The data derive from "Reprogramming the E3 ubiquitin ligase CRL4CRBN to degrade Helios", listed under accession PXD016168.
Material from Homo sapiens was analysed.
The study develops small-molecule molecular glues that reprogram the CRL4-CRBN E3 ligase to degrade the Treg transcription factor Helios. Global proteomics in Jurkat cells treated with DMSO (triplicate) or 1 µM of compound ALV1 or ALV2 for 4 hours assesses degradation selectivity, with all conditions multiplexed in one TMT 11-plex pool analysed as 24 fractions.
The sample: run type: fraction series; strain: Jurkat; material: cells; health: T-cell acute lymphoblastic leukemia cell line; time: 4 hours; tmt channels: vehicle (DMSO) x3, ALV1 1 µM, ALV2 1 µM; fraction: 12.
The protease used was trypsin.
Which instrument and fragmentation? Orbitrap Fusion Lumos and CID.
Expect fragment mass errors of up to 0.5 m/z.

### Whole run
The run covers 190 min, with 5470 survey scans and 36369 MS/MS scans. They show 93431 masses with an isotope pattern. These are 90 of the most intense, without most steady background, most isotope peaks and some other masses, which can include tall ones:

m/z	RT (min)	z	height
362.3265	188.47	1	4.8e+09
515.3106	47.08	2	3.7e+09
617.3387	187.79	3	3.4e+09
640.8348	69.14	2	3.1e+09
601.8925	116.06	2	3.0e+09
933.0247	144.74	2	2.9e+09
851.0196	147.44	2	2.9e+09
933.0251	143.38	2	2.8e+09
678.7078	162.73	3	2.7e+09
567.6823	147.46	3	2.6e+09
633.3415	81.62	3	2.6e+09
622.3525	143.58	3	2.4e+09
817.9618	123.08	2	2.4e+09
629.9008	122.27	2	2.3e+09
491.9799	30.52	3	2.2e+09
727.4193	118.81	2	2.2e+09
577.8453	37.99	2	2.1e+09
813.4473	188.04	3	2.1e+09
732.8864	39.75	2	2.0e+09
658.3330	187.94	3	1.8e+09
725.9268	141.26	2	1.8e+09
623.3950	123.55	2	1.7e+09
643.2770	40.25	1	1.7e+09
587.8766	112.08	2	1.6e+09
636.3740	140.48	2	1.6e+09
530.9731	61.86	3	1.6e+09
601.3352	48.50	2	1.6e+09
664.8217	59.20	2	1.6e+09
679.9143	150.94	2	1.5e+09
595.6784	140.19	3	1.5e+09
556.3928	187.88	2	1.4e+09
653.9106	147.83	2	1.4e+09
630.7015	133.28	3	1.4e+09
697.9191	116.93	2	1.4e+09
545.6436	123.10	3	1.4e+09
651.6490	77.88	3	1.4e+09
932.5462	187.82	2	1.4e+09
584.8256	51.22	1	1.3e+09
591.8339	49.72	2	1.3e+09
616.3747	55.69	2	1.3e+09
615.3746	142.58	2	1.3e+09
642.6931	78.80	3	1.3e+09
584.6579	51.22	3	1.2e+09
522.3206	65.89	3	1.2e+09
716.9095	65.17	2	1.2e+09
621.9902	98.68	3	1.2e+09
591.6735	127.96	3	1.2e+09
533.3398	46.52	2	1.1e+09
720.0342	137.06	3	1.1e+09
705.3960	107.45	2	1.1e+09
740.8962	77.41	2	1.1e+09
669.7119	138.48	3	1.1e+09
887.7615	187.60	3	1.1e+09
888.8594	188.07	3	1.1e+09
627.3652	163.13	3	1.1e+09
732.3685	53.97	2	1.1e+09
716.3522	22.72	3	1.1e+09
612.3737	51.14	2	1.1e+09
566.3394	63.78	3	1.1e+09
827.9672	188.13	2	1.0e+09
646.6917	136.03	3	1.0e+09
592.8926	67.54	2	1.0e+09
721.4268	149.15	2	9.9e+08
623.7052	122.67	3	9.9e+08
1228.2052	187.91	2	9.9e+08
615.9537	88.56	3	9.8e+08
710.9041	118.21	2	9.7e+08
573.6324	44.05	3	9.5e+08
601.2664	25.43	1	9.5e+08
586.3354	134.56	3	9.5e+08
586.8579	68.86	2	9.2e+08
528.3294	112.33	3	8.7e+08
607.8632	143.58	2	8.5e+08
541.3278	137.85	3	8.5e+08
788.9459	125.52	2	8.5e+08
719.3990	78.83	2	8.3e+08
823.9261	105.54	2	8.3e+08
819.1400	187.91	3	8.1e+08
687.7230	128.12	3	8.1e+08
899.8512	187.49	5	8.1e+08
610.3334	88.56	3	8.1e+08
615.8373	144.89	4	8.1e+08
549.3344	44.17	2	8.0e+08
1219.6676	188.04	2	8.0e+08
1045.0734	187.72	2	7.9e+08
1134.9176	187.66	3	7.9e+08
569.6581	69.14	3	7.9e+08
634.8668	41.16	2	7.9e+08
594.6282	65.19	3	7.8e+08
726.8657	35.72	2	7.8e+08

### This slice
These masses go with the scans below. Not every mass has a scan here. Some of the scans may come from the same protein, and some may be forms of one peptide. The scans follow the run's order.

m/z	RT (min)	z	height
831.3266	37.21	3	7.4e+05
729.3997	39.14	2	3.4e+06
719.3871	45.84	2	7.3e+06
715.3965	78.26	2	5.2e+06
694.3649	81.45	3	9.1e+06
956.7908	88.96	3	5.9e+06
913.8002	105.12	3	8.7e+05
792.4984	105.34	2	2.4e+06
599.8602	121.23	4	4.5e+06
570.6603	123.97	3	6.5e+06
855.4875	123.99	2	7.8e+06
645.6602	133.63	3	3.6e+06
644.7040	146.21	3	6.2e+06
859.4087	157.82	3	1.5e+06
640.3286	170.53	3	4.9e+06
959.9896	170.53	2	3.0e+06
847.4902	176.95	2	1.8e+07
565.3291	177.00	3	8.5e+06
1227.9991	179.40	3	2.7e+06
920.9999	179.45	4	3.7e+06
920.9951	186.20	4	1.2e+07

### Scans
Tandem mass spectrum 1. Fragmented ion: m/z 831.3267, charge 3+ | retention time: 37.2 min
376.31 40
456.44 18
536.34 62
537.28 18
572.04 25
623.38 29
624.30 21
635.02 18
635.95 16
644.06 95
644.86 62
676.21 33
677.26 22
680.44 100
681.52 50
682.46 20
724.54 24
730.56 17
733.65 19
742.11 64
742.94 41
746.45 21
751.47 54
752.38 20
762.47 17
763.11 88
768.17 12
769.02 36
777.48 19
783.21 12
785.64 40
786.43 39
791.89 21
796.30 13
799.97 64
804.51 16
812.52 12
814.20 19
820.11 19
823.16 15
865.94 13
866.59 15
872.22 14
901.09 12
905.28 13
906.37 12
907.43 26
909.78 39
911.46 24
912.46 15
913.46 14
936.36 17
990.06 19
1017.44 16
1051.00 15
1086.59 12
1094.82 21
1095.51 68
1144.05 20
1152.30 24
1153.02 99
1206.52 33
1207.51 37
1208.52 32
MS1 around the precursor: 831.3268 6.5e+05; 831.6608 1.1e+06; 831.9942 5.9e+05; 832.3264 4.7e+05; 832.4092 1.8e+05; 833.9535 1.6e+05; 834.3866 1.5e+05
Identified fragments:
376.31 y1 +K[TMT6plex]
536.34 y2 +C[Carbamidomethyl]
623.38 y3 +S
680.44 y4 +G
751.47 y5 +A
911.46 y6 +C[Carbamidomethyl]
456.44 y6(2+)
644.06 y10(2+)
742.11 y12(2+) +PV
785.64 y13(2+) +S
1094.82 y18(2+)
1152.30 y19(2+) +D
676.21 b5
1206.52 b10
905.28 b7-H2O
537.28 y2 M+1
681.52 y4 M+1
752.38 y5 M+1
912.46 y6 M+1
Suggested sequence: [Acetyl]-M[Oxidation]DPNC[Carbamidomethyl]SC[Carbamidomethyl]SPVGSC[Carbamidomethyl]AC[Carbamidomethyl]AGSC[Carbamidomethyl]K[TMT6plex]
Confidence in the match: 99%
Other possibilities: none
Protein: Metallothionein-1X (MT1X, P80297)

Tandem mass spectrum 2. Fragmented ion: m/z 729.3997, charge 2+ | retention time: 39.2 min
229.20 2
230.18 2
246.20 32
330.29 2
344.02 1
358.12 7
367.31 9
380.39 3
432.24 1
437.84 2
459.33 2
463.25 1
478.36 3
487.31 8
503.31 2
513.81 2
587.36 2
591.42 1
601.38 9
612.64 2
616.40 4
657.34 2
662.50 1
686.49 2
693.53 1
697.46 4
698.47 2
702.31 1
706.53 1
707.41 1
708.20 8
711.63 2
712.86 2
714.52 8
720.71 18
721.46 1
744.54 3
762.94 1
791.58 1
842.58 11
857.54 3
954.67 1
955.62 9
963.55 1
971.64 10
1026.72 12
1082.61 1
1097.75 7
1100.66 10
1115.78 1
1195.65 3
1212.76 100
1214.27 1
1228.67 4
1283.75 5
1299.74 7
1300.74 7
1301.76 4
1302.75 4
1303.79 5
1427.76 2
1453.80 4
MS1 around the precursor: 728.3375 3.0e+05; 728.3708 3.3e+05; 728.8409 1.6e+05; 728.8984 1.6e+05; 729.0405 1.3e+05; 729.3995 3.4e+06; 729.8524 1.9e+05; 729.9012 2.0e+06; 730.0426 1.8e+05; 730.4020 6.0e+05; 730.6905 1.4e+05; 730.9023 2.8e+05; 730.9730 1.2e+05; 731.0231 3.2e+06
Identified fragments:
246.20 y2 +AR
503.31 y5 +AAD
616.40 y6 +L
744.54 y7 +Q
857.54 y8 +I
971.64 y9 +N
1100.66 y10 +E
487.31 b2 +[TMT6plex]-QE
601.38 b3 +N
714.52 b4 +I
842.58 b5 +Q
955.62 b6 +L
1026.72 b7 +A
1097.75 b8 +A
1212.76 b9 +D
1283.75 b10 +A
697.46 b4-NH3
1195.65 b9-NH3
330.29 a1
459.33 a2
686.49 a4
720.71 precursor-H2O(2+)
Suggested sequence: [TMT6plex]-QENIQLAADAR
Confidence in the match: 99%
Other possibilities: none
Protein: Protein Daple (CCDC88C, Q9P219)

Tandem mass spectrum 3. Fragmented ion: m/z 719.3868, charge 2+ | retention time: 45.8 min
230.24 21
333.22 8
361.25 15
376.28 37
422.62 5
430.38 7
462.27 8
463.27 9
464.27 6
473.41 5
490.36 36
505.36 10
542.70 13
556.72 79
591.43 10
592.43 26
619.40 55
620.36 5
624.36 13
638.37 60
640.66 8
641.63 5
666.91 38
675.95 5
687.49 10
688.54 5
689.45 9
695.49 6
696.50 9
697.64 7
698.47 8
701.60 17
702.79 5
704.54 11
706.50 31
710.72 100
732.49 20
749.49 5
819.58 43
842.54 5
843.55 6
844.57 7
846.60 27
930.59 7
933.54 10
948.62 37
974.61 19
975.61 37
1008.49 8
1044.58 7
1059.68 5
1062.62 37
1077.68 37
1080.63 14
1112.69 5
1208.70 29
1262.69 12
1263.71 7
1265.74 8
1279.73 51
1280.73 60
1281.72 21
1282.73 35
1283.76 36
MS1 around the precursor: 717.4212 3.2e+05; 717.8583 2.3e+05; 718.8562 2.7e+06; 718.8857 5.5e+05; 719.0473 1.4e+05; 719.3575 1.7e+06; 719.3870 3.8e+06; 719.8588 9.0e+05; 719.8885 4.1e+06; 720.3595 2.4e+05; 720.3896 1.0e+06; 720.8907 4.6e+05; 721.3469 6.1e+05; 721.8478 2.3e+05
Identified fragments:
376.28 y1 +K[TMT6plex]
505.36 y2 +E
592.43 y3 +S
706.50 y4 +N
819.58 y5 +L
948.62 y6 +E
1077.68 y7 +E
361.25 b1 +[TMT6plex]-M
490.36 b2 +E
619.40 b3 +E
732.49 b4 +L
846.60 b5 +N
933.54 b6 +S
1062.62 b7 +E
689.45 y4-NH3
930.59 y6-H2O
1059.68 y7-H2O
1044.58 b7-H2O
333.22 a1
462.27 a2
591.43 a3
710.72 precursor-H2O(2+)
620.36 b3 M+1
Suggested sequence: [TMT6plex]-MEELNSEK[TMT6plex]
Confidence in the match: 99%
Other possibilities: none
Protein: Glycogen debranching enzyme (AGL, P35573)

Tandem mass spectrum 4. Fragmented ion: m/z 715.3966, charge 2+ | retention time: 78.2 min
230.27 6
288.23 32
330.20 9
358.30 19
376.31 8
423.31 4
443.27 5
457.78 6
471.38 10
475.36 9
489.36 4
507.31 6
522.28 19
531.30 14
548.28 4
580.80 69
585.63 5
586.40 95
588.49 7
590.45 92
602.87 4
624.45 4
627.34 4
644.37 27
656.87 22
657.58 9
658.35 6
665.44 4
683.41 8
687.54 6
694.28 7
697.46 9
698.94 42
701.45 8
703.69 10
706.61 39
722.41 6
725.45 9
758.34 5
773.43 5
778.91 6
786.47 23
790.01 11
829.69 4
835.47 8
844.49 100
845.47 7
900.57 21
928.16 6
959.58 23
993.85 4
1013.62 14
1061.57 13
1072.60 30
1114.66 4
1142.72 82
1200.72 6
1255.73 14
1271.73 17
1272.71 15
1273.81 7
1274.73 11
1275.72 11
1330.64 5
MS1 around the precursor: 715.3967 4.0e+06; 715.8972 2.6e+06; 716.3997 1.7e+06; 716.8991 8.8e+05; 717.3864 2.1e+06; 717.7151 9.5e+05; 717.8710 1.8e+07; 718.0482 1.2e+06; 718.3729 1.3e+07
Identified fragments:
288.23 y2 +LR
644.37 y5 +NLE
773.43 y6 +E
844.49 y7 +A
959.58 y8 +D
1072.60 y9 +L
358.30 b1 +[TMT6plex]-Q
471.38 b2 +L
586.40 b3 +D
657.58 b4 +A
786.47 b5 +E
900.57 b6 +N
1013.62 b7 +L
1142.72 b8 +E
1255.73 b9 +L
627.34 y5-NH3
330.20 a1
443.27 a2
1114.66 a8
706.61 precursor-H2O(2+)
845.47 y7 M+1
Suggested sequence: [TMT6plex]-QLDAENLELR
Confidence in the match: 99%
Other possibilities: none
Protein: Protein Daple (CCDC88C, Q9P219)

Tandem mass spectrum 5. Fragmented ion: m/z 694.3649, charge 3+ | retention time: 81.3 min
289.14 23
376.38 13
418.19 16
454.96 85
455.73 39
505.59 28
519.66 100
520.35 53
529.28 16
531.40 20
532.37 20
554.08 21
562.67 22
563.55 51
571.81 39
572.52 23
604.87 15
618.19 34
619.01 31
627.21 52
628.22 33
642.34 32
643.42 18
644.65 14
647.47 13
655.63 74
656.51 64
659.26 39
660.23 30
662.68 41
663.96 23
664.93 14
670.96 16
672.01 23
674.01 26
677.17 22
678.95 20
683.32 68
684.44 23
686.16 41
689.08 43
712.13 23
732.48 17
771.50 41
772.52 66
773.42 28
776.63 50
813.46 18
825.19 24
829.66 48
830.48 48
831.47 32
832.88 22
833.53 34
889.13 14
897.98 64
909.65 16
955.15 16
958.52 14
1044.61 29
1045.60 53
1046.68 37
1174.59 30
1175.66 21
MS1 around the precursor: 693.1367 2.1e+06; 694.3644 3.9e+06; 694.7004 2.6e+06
Identified fragments:
289.14 y2 +NR
418.19 y3 +E
531.40 y4 +L
659.26 y5 +Q
772.52 y6 +L
829.66 y7 +G
1044.61 y9 +SQ
529.28 b3 +[TMT6plex]-VEA
642.34 b4 +L
771.50 b5 +E
454.96 b6(2+) +H
519.66 b7(2+) +E
627.21 b9(2+) +SQ
655.63 b10(2+) +G
712.13 b11(2+) +L
832.88 b13(2+) +QL
554.08 b8-H2O(2+)
773.42 y6 M+1
Suggested sequence: [TMT6plex]-VEALEHESQGLQLENR
Confidence in the match: 99%
Other possibilities: none
Protein: Protein Daple (CCDC88C, Q9P219)

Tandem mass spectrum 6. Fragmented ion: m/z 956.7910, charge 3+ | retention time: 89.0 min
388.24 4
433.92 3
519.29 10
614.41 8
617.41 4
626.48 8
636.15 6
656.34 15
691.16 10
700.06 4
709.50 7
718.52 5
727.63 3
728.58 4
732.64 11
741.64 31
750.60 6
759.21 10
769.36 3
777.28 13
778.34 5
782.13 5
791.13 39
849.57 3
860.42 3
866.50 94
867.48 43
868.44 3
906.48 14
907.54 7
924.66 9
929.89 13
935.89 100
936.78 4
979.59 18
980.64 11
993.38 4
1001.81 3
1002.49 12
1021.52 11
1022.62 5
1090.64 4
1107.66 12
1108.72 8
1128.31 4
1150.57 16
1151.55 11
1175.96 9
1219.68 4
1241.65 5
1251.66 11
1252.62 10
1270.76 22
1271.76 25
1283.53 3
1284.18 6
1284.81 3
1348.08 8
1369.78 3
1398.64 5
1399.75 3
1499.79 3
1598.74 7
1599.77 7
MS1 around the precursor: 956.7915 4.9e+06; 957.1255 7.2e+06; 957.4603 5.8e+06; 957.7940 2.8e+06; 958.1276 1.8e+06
Identified fragments:
519.29 y4
656.34 y5 +H
769.36 y6 +I
866.50 y7 +P
433.92 y7(2+)
979.59 y8 +I
1107.66 y9 +Q
1270.76 y10 +Y
1369.78 y11 +V
924.66 y15(2+)
1128.31 y18(2+) +YED
388.24 b2 +[TMT6plex]-SA
614.41 b4 +PE
906.48 b6 +YE
1021.52 b7 +D
1150.57 b8 +E
1251.66 b9 +T
626.48 b9(2+)
1398.64 b10 +M[Oxidation]
1499.79 b11 +T
750.60 b11(2+)
1598.74 b12 +V
1175.96 b18(2+)
849.57 y7-NH3
1090.64 y9-NH3
741.64 b11-H2O(2+)
791.13 b12-H2O(2+)
867.48 y7 M+1
907.54 b6 M+1
980.64 y8 M+1
1022.62 b7 M+1
1108.72 y9 M+1
1151.55 b8 M+1
1252.62 b9 M+1
1399.75 b10 M+1
1599.77 b12 M+1
Suggested sequence: [TMT6plex]-SAPEYEDETM[Oxidation]TVYQIPIHSEQR
Confidence in the match: 99%
Other possibilities: none
Protein: Zinc phosphodiesterase ELAC protein 2 (ELAC2, Q9BQ52)

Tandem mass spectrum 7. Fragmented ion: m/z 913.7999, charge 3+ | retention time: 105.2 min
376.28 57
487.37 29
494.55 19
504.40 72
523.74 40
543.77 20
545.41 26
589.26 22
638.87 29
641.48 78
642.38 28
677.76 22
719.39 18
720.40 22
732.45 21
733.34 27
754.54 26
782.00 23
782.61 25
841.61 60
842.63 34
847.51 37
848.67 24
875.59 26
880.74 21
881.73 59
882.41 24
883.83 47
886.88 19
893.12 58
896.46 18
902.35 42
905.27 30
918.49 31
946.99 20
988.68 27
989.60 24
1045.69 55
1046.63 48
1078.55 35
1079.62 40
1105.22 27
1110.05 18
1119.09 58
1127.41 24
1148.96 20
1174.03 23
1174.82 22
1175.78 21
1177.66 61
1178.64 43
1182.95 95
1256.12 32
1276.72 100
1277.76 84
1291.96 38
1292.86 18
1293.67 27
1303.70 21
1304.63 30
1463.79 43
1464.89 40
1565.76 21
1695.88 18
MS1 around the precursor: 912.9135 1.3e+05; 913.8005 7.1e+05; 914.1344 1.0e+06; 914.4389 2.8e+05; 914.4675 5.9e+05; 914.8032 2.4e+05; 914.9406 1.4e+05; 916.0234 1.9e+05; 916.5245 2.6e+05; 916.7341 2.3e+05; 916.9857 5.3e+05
Identified fragments:
376.28 y1 +K[TMT6plex]
504.40 y2 +Q
641.48 y3 +H
754.54 y4 +L
841.61 y5 +S
988.68 y6 +F
1045.69 y7 +G
1303.70 y9 +EE
1463.79 y10 +C[Carbamidomethyl]
782.00 y11(2+) +V
946.99 y14(2+) +AC[Carbamidomethyl]V
1148.96 y18(2+)
545.41 b3 +[TMT6plex]-TLT
847.51 b6 +SSQ
918.49 b7 +A
1078.55 b8 +C[Carbamidomethyl]
1177.66 b9 +V
1276.72 b10 +V
638.87 b10(2+)
1565.76 b12 +C[Carbamidomethyl]E
1182.95 b19(2+)
487.37 y2-NH3
732.45 y10(2+) or y17(3+)
642.38 y3 M+1
842.63 y5 M+1
848.67 b6 M+1
1178.64 b9 M+1
1277.76 b10 M+1
1464.89 y10 M+1
Suggested sequence: [TMT6plex]-TLTSSQAC[Carbamidomethyl]VVC[Carbamidomethyl]EEGFSLHQK[TMT6plex]
Confidence in the match: 99%
Other possibilities: none
Protein: Furin (FURIN, P09958)

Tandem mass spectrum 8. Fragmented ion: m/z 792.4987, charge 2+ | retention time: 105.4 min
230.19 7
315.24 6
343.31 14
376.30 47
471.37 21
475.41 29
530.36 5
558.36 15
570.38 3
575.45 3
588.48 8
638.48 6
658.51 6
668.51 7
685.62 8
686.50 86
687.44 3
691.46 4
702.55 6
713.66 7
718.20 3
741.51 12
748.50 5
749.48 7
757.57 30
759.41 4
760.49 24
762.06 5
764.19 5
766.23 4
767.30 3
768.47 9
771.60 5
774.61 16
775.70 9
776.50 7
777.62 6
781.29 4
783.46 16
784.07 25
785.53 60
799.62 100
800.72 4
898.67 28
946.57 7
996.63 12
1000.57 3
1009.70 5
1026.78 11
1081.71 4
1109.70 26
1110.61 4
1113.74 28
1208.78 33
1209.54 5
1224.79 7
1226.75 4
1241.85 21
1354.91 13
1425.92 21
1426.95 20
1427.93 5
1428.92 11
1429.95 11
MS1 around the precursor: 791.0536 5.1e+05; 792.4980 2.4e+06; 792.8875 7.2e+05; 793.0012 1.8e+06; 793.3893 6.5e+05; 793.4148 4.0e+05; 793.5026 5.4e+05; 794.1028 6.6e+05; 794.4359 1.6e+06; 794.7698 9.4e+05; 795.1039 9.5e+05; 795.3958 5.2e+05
Identified fragments:
376.30 y1 +K[TMT6plex]
475.41 y2 +V
588.48 y3 +I
702.55 y4 +N
799.62 y5 +P
898.67 y6 +V
1026.78 y7 +Q
1113.74 y8 +S
1241.85 y9 +Q
343.31 b1 +[TMT6plex]-L
471.37 b2 +Q
558.36 b3 +S
686.50 b4 +Q
785.53 b5 +V
996.63 b7 +PN
1109.70 b8 +I
1208.78 b9 +V
570.38 y3-H2O
1009.70 y7-NH3
1224.79 y9-NH3
668.51 b4-H2O
768.47 b5-NH3
315.24 a1
530.36 a3
658.51 a4
757.57 a5
1081.71 a8
783.46 precursor-H2O(2+)
687.44 b4 M+1
800.72 y5 M+1
1110.61 b8 M+1
Suggested sequence: [TMT6plex]-LQSQVPNIVK[TMT6plex]
Confidence in the match: 99%
Other possibilities: none
Protein: Cullin-associated NEDD8-dissociated protein 1 (CAND1, Q86VP6)

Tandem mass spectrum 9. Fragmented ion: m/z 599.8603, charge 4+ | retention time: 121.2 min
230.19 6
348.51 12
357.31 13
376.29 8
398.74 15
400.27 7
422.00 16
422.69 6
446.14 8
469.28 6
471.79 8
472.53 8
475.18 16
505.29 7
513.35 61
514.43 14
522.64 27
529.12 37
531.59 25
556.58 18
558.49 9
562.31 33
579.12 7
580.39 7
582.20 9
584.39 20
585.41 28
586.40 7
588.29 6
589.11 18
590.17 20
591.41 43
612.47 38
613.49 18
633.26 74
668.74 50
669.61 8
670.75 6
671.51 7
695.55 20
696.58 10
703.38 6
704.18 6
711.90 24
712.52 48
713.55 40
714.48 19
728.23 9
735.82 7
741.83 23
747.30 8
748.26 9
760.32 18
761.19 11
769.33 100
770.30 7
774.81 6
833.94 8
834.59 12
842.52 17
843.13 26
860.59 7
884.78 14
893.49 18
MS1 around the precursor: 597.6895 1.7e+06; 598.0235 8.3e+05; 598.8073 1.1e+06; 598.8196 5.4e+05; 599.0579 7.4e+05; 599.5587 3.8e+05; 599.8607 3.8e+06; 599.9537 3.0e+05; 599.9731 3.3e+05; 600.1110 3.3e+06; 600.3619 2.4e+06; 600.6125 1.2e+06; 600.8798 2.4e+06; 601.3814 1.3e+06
Identified fragments:
585.41 y5
529.12 y7(2+) +NK[TMT6plex]
633.26 y9(2+) +AH
668.74 y10(2+) +A
446.14 y10(3+)
711.90 y11(2+) +S
475.18 y11(3+)
769.33 y12(2+) +N
562.31 y13(3+) +F
893.49 y14(2+) +T
400.27 b2 +[TMT6plex]-VA
513.35 b3 +L
612.47 b4 +V
860.59 b6 +TF
728.23 b12(2+)
695.55 b5-H2O
842.52 y13(2+) or b6-H2O
514.43 b3 M+1
586.40 y5 M+1
613.49 b4 M+1
696.58 b5-H2O M+1
Suggested sequence: [TMT6plex]-VALVTFNSAAHNK[TMT6plex]PSLIR
Confidence in the match: 99%
Other possibilities: none
Protein: Cullin-associated NEDD8-dissociated protein 1 (CAND1, Q86VP6)

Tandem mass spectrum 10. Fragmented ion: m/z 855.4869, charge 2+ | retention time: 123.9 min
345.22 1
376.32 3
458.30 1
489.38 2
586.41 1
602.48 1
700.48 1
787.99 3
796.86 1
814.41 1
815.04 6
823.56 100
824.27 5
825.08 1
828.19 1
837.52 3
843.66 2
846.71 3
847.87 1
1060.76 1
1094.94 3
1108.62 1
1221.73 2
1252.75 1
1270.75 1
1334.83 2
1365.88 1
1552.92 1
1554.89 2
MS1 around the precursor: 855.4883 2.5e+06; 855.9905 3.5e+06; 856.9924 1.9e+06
Identified fragments:
376.32 y1 +K[TMT6plex]
602.48 y3 +LL
586.41 b3 +[TMT6plex]-DIQ
700.48 b4 +N
1108.62 b7 +M[Oxidation]NF
1221.73 b8 +L
1334.83 b9 +L
Suggested sequence: [TMT6plex]-DIQNM[Oxidation]NFLLK[TMT6plex]
Confidence in the match: 90%
Other possibilities: none
Protein: Kinectin (KTN1, Q86UP2)

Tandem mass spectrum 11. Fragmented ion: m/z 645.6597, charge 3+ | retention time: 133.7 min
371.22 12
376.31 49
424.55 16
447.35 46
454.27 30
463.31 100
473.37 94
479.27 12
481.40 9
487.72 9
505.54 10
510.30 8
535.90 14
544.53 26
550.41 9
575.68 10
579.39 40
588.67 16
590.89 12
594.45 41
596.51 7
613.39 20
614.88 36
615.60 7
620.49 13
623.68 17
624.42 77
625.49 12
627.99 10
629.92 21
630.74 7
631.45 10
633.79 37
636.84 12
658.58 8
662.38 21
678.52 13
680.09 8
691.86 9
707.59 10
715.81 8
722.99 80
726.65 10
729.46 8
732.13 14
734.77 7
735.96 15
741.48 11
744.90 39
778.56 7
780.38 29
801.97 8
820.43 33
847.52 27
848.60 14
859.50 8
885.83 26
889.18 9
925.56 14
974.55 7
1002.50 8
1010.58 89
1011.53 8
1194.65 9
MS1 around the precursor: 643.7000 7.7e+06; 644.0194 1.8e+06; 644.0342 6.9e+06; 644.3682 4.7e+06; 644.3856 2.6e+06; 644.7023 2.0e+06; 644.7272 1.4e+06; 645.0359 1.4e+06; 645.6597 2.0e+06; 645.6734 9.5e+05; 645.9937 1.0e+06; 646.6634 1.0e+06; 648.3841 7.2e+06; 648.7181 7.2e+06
Identified fragments:
376.31 y1 +K[TMT6plex]
447.35 y2 +A
594.45 y3 +M[Oxidation]
741.48 y4 +F
925.56 y6 +PS
463.31 y6(2+)
847.52 b5
1010.58 b6 +Y
1194.65 b8 +PS
744.90 b10(2+) +FM[Oxidation]
780.38 b11(2+) +A
662.38 b9-H2O(2+)
735.96 b10-H2O(2+)
848.60 b5 M+1
1011.53 b6 M+1
Suggested sequence: [TMT6plex]-LEMEDYPSFM[Oxidation]AK[TMT6plex]
Confidence in the match: 99%
Other possibilities: none
Protein: Protein AATF (AATF, Q9NY61)

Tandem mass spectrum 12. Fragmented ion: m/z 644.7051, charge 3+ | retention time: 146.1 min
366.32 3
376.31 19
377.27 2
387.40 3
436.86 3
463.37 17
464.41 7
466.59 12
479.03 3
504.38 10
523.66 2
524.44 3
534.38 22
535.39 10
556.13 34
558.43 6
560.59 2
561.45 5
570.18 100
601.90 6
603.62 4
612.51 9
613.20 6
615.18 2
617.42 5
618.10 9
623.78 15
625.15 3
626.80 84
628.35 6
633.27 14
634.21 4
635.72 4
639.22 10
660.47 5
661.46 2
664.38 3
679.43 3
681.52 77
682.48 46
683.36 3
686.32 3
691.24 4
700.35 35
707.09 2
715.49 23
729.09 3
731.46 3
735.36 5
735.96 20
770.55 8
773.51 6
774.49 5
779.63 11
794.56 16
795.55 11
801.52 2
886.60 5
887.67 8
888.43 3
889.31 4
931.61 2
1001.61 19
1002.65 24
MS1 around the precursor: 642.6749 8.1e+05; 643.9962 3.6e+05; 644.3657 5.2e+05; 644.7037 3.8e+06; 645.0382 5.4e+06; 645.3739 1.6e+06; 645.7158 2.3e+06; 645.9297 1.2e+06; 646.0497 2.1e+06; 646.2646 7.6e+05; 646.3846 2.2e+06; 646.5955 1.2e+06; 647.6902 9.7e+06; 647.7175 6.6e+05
Identified fragments:
376.31 y1 +K[TMT6plex]
463.37 y2 +S
534.38 y3 +A
681.52 y4 +F
794.56 y5 +I
931.61 y6 +H
466.59 y6(2+)
660.47 b5
773.51 b6 +I
886.60 b7 +I
1001.61 b8 +D
570.18 b9(2+) +H
626.80 b10(2+) +I
700.35 b11(2+) +F
377.27 y1 M+1
464.41 y2 M+1
535.39 y3 M+1
661.46 b5 M+1
Suggested sequence: [TMT6plex]-ANSSAIIDHIFASK[TMT6plex]
Confidence in the match: 99%
Other possibilities: none
Protein: Serine/threonine-protein kinase Kist (UHMK1, Q8TAS1)

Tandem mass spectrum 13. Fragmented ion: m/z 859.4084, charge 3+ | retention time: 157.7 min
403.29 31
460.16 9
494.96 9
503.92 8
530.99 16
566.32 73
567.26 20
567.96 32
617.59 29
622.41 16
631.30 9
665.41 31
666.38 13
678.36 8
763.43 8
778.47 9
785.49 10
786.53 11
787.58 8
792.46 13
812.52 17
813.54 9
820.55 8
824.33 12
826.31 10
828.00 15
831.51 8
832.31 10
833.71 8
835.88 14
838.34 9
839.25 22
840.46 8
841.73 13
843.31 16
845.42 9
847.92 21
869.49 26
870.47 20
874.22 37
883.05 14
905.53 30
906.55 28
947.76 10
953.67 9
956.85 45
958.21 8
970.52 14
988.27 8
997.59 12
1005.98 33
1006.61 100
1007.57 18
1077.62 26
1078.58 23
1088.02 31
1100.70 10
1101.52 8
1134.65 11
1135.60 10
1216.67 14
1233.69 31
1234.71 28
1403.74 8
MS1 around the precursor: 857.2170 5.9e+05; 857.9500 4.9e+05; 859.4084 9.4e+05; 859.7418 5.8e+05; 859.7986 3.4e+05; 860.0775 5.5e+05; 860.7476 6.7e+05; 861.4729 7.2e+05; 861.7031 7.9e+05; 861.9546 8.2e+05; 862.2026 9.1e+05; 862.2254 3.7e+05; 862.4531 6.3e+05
Identified fragments:
403.29 y4
566.32 y5 +Y
665.41 y6 +V
812.52 y7 +F
869.49 y8 +G
970.52 y9 +T
678.36 b4
792.46 b5 +N
905.53 b6 +I
1006.61 b7 +T
1077.62 b8 +A
1134.65 b9 +G
567.96 b9(2+)
1233.69 b10 +V
883.05 b15(2+)
956.85 b16(2+) +F
1005.98 b17(2+) +V
1216.67 b10-NH3
845.42 b14-H2O(2+)
874.22 b15-H2O(2+)
567.26 y5 M+1
666.38 y6 M+1
813.54 y7 M+1
1007.57 b7 M+1
1135.60 b9 M+1
1234.71 b10 M+1
Suggested sequence: [TMT6plex]-DEGFNITAGVDEETGFVYGGNR
Confidence in the match: 99%
Other possibilities: none
Protein: Glycogen debranching enzyme (AGL, P35573)

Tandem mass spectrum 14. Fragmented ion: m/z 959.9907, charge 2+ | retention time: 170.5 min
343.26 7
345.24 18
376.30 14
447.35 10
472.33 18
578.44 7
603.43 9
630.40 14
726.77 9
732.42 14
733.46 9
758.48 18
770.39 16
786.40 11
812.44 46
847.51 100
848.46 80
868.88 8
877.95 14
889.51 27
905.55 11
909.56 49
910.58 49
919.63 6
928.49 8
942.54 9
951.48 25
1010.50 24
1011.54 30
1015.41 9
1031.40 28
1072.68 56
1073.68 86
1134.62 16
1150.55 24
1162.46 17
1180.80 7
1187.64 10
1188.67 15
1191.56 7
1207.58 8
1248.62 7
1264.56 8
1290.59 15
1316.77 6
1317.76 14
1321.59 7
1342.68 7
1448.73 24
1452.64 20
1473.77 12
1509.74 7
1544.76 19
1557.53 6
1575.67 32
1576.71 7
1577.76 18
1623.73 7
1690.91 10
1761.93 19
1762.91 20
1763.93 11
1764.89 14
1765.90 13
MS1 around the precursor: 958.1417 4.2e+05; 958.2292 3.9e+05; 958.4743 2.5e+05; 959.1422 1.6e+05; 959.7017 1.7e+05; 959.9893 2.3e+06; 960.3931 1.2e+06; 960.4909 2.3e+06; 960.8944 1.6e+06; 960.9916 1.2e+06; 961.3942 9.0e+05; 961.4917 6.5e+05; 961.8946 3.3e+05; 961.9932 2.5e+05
Against scan 11, the neutral mass is about 15.99 Da lighter. The peaks in common include scan 11's b5, b6, y1 and y2. Moved by the same mass: that scan's y3 to 578.44, y6 to 909.56.
Identified fragments:
376.30 y1 +K[TMT6plex]
447.35 y2 +A
578.44 y3 +M
812.44 y5 +SF
909.56 y6 +P
1072.68 y7 +Y
1187.64 y8 +D
1316.77 y9 +E
343.26 b1 +[TMT6plex]-L
472.33 b2 +E
603.43 b3 +M
732.42 b4 +E
847.51 b5 +D
1010.50 b6 +Y
Suggested sequence: [TMT6plex]-LEMEDYPSFMAK[TMT6plex]
Confidence in the match: 99%
Other possibilities: none
Protein: Protein AATF (AATF, Q9NY61)

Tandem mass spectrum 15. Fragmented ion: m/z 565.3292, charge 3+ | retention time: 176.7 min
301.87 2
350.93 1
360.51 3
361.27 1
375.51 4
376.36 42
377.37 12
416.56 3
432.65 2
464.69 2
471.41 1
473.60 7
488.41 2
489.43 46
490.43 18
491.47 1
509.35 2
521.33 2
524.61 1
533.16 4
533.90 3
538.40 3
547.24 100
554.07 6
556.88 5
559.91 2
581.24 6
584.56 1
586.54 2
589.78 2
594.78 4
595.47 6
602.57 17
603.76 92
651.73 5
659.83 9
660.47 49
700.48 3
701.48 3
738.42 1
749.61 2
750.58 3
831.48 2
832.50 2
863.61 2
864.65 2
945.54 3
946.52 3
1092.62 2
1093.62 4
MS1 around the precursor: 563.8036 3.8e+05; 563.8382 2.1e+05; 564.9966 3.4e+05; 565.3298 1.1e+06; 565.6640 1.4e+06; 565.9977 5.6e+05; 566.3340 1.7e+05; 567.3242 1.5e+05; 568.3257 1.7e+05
Compared with scan 10, the neutral mass is about 15.99 Da lighter. The peaks in common include scan 10's b4, y1 and y3. Shifted by that mass: that scan's b7 to 1092.62.
Identified fragments:
376.36 y1 +K[TMT6plex]
489.43 y2 +L
602.57 y3 +L
749.61 y4 +F
375.51 y4(2+)
863.61 y5 +N
432.65 y5(2+)
700.48 b4
831.48 b5 +M
416.56 b5(2+)
945.54 b6 +N
473.60 b6(2+)
1092.62 b7 +F
547.24 b7(2+)
603.76 b8(2+) +L
659.83 b9(2+) +L
377.37 y1 M+1
490.43 y2 M+1
Suggested sequence: [TMT6plex]-DIQNMNFLLK[TMT6plex]
Confidence in the match: 99%
Other possibilities: none
Protein: Kinectin (KTN1, Q86UP2)

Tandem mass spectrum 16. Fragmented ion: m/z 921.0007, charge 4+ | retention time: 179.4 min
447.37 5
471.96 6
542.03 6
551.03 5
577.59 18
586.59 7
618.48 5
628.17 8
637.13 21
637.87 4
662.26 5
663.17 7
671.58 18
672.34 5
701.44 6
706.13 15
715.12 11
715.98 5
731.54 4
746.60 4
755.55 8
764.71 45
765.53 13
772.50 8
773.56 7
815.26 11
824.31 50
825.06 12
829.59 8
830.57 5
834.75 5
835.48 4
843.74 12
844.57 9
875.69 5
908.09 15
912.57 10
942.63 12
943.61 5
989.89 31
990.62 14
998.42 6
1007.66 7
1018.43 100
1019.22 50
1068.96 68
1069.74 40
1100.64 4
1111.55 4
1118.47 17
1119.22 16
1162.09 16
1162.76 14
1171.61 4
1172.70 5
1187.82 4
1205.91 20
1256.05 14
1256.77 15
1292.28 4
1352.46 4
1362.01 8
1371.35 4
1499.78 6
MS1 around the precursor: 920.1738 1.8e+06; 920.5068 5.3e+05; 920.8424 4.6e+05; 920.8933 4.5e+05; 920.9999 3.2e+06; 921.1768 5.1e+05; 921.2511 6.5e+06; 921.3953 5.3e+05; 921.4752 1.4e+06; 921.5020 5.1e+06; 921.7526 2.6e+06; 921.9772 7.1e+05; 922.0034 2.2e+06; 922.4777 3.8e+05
Identified fragments:
447.37 y2 +AK[TMT6plex]
875.69 y6
989.89 y16(2+)
1018.43 y17(2+) +G
1068.96 y18(2+) +T
1118.47 y19(2+) +V
1162.09 y20(2+) +S
1256.05 y22(2+) +TS
701.44 b7
772.50 b8 +A
829.59 b9 +G
942.63 b10 +L
1100.64 b12 +GT
1171.61 b13 +A
637.13 b14(2+) +T
824.31 b18(2+)
764.71 b17-H2O(2+)
815.26 b18-H2O(2+)
843.74 b19-H2O(2+)
908.09 b20-H2O(2+) or y25-H2O(3+)
830.57 b9 M+1
943.61 b10 M+1
Suggested sequence: [TMT6plex]-AGSGAGAAGLGTATSSVTGEPIETSPVIHLVTDAK[TMT6plex]
Confidence in the match: 90%
Other possibilities: none
Protein: Transcription factor E4F1 (E4F1, Q66K89)

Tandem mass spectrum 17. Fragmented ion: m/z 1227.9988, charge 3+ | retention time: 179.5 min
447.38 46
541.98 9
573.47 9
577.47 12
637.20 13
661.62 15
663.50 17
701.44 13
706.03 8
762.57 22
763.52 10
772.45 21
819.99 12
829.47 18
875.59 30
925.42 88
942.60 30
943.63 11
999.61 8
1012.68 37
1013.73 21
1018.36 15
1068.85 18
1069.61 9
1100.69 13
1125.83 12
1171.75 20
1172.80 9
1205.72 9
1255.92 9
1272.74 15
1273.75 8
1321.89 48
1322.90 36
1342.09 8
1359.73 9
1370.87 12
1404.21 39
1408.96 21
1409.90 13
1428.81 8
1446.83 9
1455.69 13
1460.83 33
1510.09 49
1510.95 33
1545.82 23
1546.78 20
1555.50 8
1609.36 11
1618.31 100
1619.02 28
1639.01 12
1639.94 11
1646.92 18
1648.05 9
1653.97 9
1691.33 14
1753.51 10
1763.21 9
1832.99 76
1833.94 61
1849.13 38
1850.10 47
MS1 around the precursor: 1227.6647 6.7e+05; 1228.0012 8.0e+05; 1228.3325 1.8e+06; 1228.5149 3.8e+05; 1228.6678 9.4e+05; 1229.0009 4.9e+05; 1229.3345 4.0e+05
Identified fragments:
447.38 y2 +AK[TMT6plex]
663.50 y4 +TD
762.57 y5 +V
875.59 y6 +L
1012.68 y7 +H
1125.83 y8 +I
1321.89 y10 +PV
661.62 y10(2+)
1408.96 y11 +S
1639.01 y13 +ET
819.99 y13(2+)
1849.13 y15 +PI
925.42 y15(2+)
1018.36 y17(2+) +GE
1068.85 y18(2+) +T
1255.92 y22(2+)
1342.09 y24(2+) +TA
1455.69 y27(2+) +GLG
1619.02 y32(2+)
1691.33 y34(2+) +GS
573.47 b5
701.44 b7 +GA
772.45 b8 +A
829.47 b9 +G
942.60 b10 +L
999.61 b11 +G
1100.69 b12 +T
1272.74 b14 +AT
1359.73 b15 +S
1446.83 b16 +S
1545.82 b17 +V
1646.92 b18 +T
1832.99 b20 +GE
1404.21 b29(2+)
1618.31 b33(2+)
1428.81 b16-H2O
1171.75 b13 or b25-H2O(2+)
1510.09 b31(2+) or y12
763.52 y5 M+1
943.63 b10 M+1
1013.73 y7 M+1
1273.75 b14 M+1
1322.90 y10 M+1
1409.90 y11 M+1
1546.78 b17 M+1
1639.94 y13 M+1
1648.05 b18 M+1
1833.94 b20 M+1
1850.10 y15 M+1
Suggested sequence: [TMT6plex]-AGSGAGAAGLGTATSSVTGEPIETSPVIHLVTDAK[TMT6plex] isolated at M+1
Confidence in the match: 99%
Other possibilities: none
Protein: Transcription factor E4F1 (E4F1, Q66K89)

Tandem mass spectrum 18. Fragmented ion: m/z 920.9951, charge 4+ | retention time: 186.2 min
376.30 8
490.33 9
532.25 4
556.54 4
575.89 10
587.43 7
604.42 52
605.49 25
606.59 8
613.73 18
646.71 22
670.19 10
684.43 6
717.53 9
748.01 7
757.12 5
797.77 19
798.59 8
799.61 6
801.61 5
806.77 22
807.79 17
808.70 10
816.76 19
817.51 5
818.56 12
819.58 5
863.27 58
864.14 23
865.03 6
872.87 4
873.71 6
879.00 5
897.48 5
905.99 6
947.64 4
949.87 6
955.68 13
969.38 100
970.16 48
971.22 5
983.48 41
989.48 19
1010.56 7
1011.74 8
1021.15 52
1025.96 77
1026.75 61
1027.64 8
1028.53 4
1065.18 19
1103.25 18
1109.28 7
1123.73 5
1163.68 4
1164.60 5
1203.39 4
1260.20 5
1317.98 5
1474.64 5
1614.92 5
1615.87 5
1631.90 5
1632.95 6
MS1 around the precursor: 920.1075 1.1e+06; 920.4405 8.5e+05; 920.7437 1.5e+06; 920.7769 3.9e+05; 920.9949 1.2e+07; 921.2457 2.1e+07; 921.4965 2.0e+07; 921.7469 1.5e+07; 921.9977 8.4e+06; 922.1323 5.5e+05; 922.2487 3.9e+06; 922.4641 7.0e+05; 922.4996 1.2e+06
Identified fragments:
376.30 y1 +K[TMT6plex]
490.33 y2 +N
604.42 y3 +N
717.53 y4 +I
818.56 y5 +T
947.64 y6 +E
1163.68 y8 +DT
1631.90 y12
816.76 y12(2+)
983.48 b7
556.54 b9(2+) +GA
670.19 b12(2+) +VGA
757.12 b14(2+) +SS
806.77 b15(2+) +V
863.27 b16(2+) +L
575.89 b16(3+)
613.73 b17(3+) +L
969.38 b18(2+) +V
646.71 b18(3+)
1025.96 b19(2+) +L
1203.39 b22(2+) +PEE
587.43 y3-NH3
801.61 y5-NH3
1614.92 y12-NH3
797.77 b15-H2O(2+)
1065.18 b20-H2O(2+)
605.49 y3 M+1
819.58 y5 M+1
1615.87 y12-NH3 M+1
1632.95 y12 M+1
Suggested sequence: [TMT6plex]-HYASHTGGAVGASSVLLVLPEELDTETINNK[TMT6plex]
Confidence in the match: 99%
Other possibilities: none
Protein: Serine beta-lactamase-like protein LACTB, mitochondrial (LACTB, P83111)

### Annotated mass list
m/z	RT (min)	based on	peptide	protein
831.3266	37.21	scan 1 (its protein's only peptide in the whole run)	[Acetyl]-M[Oxidation]DPNC[Carbamidomethyl]SC[Carbamidomethyl]SPVGSC[Carbamidomethyl]AC[Carbamidomethyl]AGSC[Carbamidomethyl]K[TMT6plex]	MT1X (rests on one peptide)
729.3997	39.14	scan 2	[TMT6plex]-QENIQLAADAR	CCDC88C
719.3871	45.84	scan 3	[TMT6plex]-MEELNSEK[TMT6plex]	AGL
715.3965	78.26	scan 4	[TMT6plex]-QLDAENLELR	CCDC88C
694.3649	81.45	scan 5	[TMT6plex]-VEALEHESQGLQLENR	CCDC88C
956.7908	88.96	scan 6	[TMT6plex]-SAPEYEDETM[Oxidation]TVYQIPIHSEQR	ELAC2
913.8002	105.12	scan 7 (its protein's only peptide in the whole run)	[TMT6plex]-TLTSSQAC[Carbamidomethyl]VVC[Carbamidomethyl]EEGFSLHQK[TMT6plex]	FURIN (rests on one peptide)
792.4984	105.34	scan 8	[TMT6plex]-LQSQVPNIVK[TMT6plex]	CAND1
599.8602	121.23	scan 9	[TMT6plex]-VALVTFNSAAHNK[TMT6plex]PSLIR	CAND1
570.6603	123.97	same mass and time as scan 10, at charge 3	[TMT6plex]-DIQNM[Oxidation]NFLLK[TMT6plex]	KTN1
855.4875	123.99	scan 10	[TMT6plex]-DIQNM[Oxidation]NFLLK[TMT6plex]	KTN1
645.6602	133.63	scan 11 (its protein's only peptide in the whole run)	[TMT6plex]-LEMEDYPSFM[Oxidation]AK[TMT6plex]	AATF (rests on one peptide)
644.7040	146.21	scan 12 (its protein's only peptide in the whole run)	[TMT6plex]-ANSSAIIDHIFASK[TMT6plex]	UHMK1 (rests on one peptide)
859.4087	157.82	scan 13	[TMT6plex]-DEGFNITAGVDEETGFVYGGNR	AGL
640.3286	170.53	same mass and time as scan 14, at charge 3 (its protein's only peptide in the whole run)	[TMT6plex]-LEMEDYPSFMAK[TMT6plex]	AATF (rests on one peptide)
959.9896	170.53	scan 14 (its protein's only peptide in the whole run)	[TMT6plex]-LEMEDYPSFMAK[TMT6plex]	AATF (rests on one peptide)
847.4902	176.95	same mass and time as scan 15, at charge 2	[TMT6plex]-DIQNMNFLLK[TMT6plex]	KTN1
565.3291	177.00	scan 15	[TMT6plex]-DIQNMNFLLK[TMT6plex]	KTN1
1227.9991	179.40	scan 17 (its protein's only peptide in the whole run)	[TMT6plex]-AGSGAGAAGLGTATSSVTGEPIETSPVIHLVTDAK[TMT6plex] isolated at M+1	E4F1 (rests on one peptide)
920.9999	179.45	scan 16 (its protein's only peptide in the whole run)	[TMT6plex]-AGSGAGAAGLGTATSSVTGEPIETSPVIHLVTDAK[TMT6plex]	E4F1 (rests on one peptide)
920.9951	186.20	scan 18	[TMT6plex]-HYASHTGGAVGASSVLLVLPEELDTETINNK[TMT6plex]	LACTB

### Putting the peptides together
- Scans 2, 4 and 5: 3 peptides of Protein Daple (CCDC88C, Q9P219). These scans cover residues 296-306, 661-676 and 701-710 of its 2028 residues.
- Scans 3 and 13: 2 peptides of Glycogen debranching enzyme (AGL, P35573). These scans cover residues 378-385 and 1232-1253 of its 1532 residues.
- Scans 8 and 9: 2 peptides of Cullin-associated NEDD8-dissociated protein 1 (CAND1, Q86VP6). These scans cover residues 428-437 and 1025-1042 of its 1230 residues.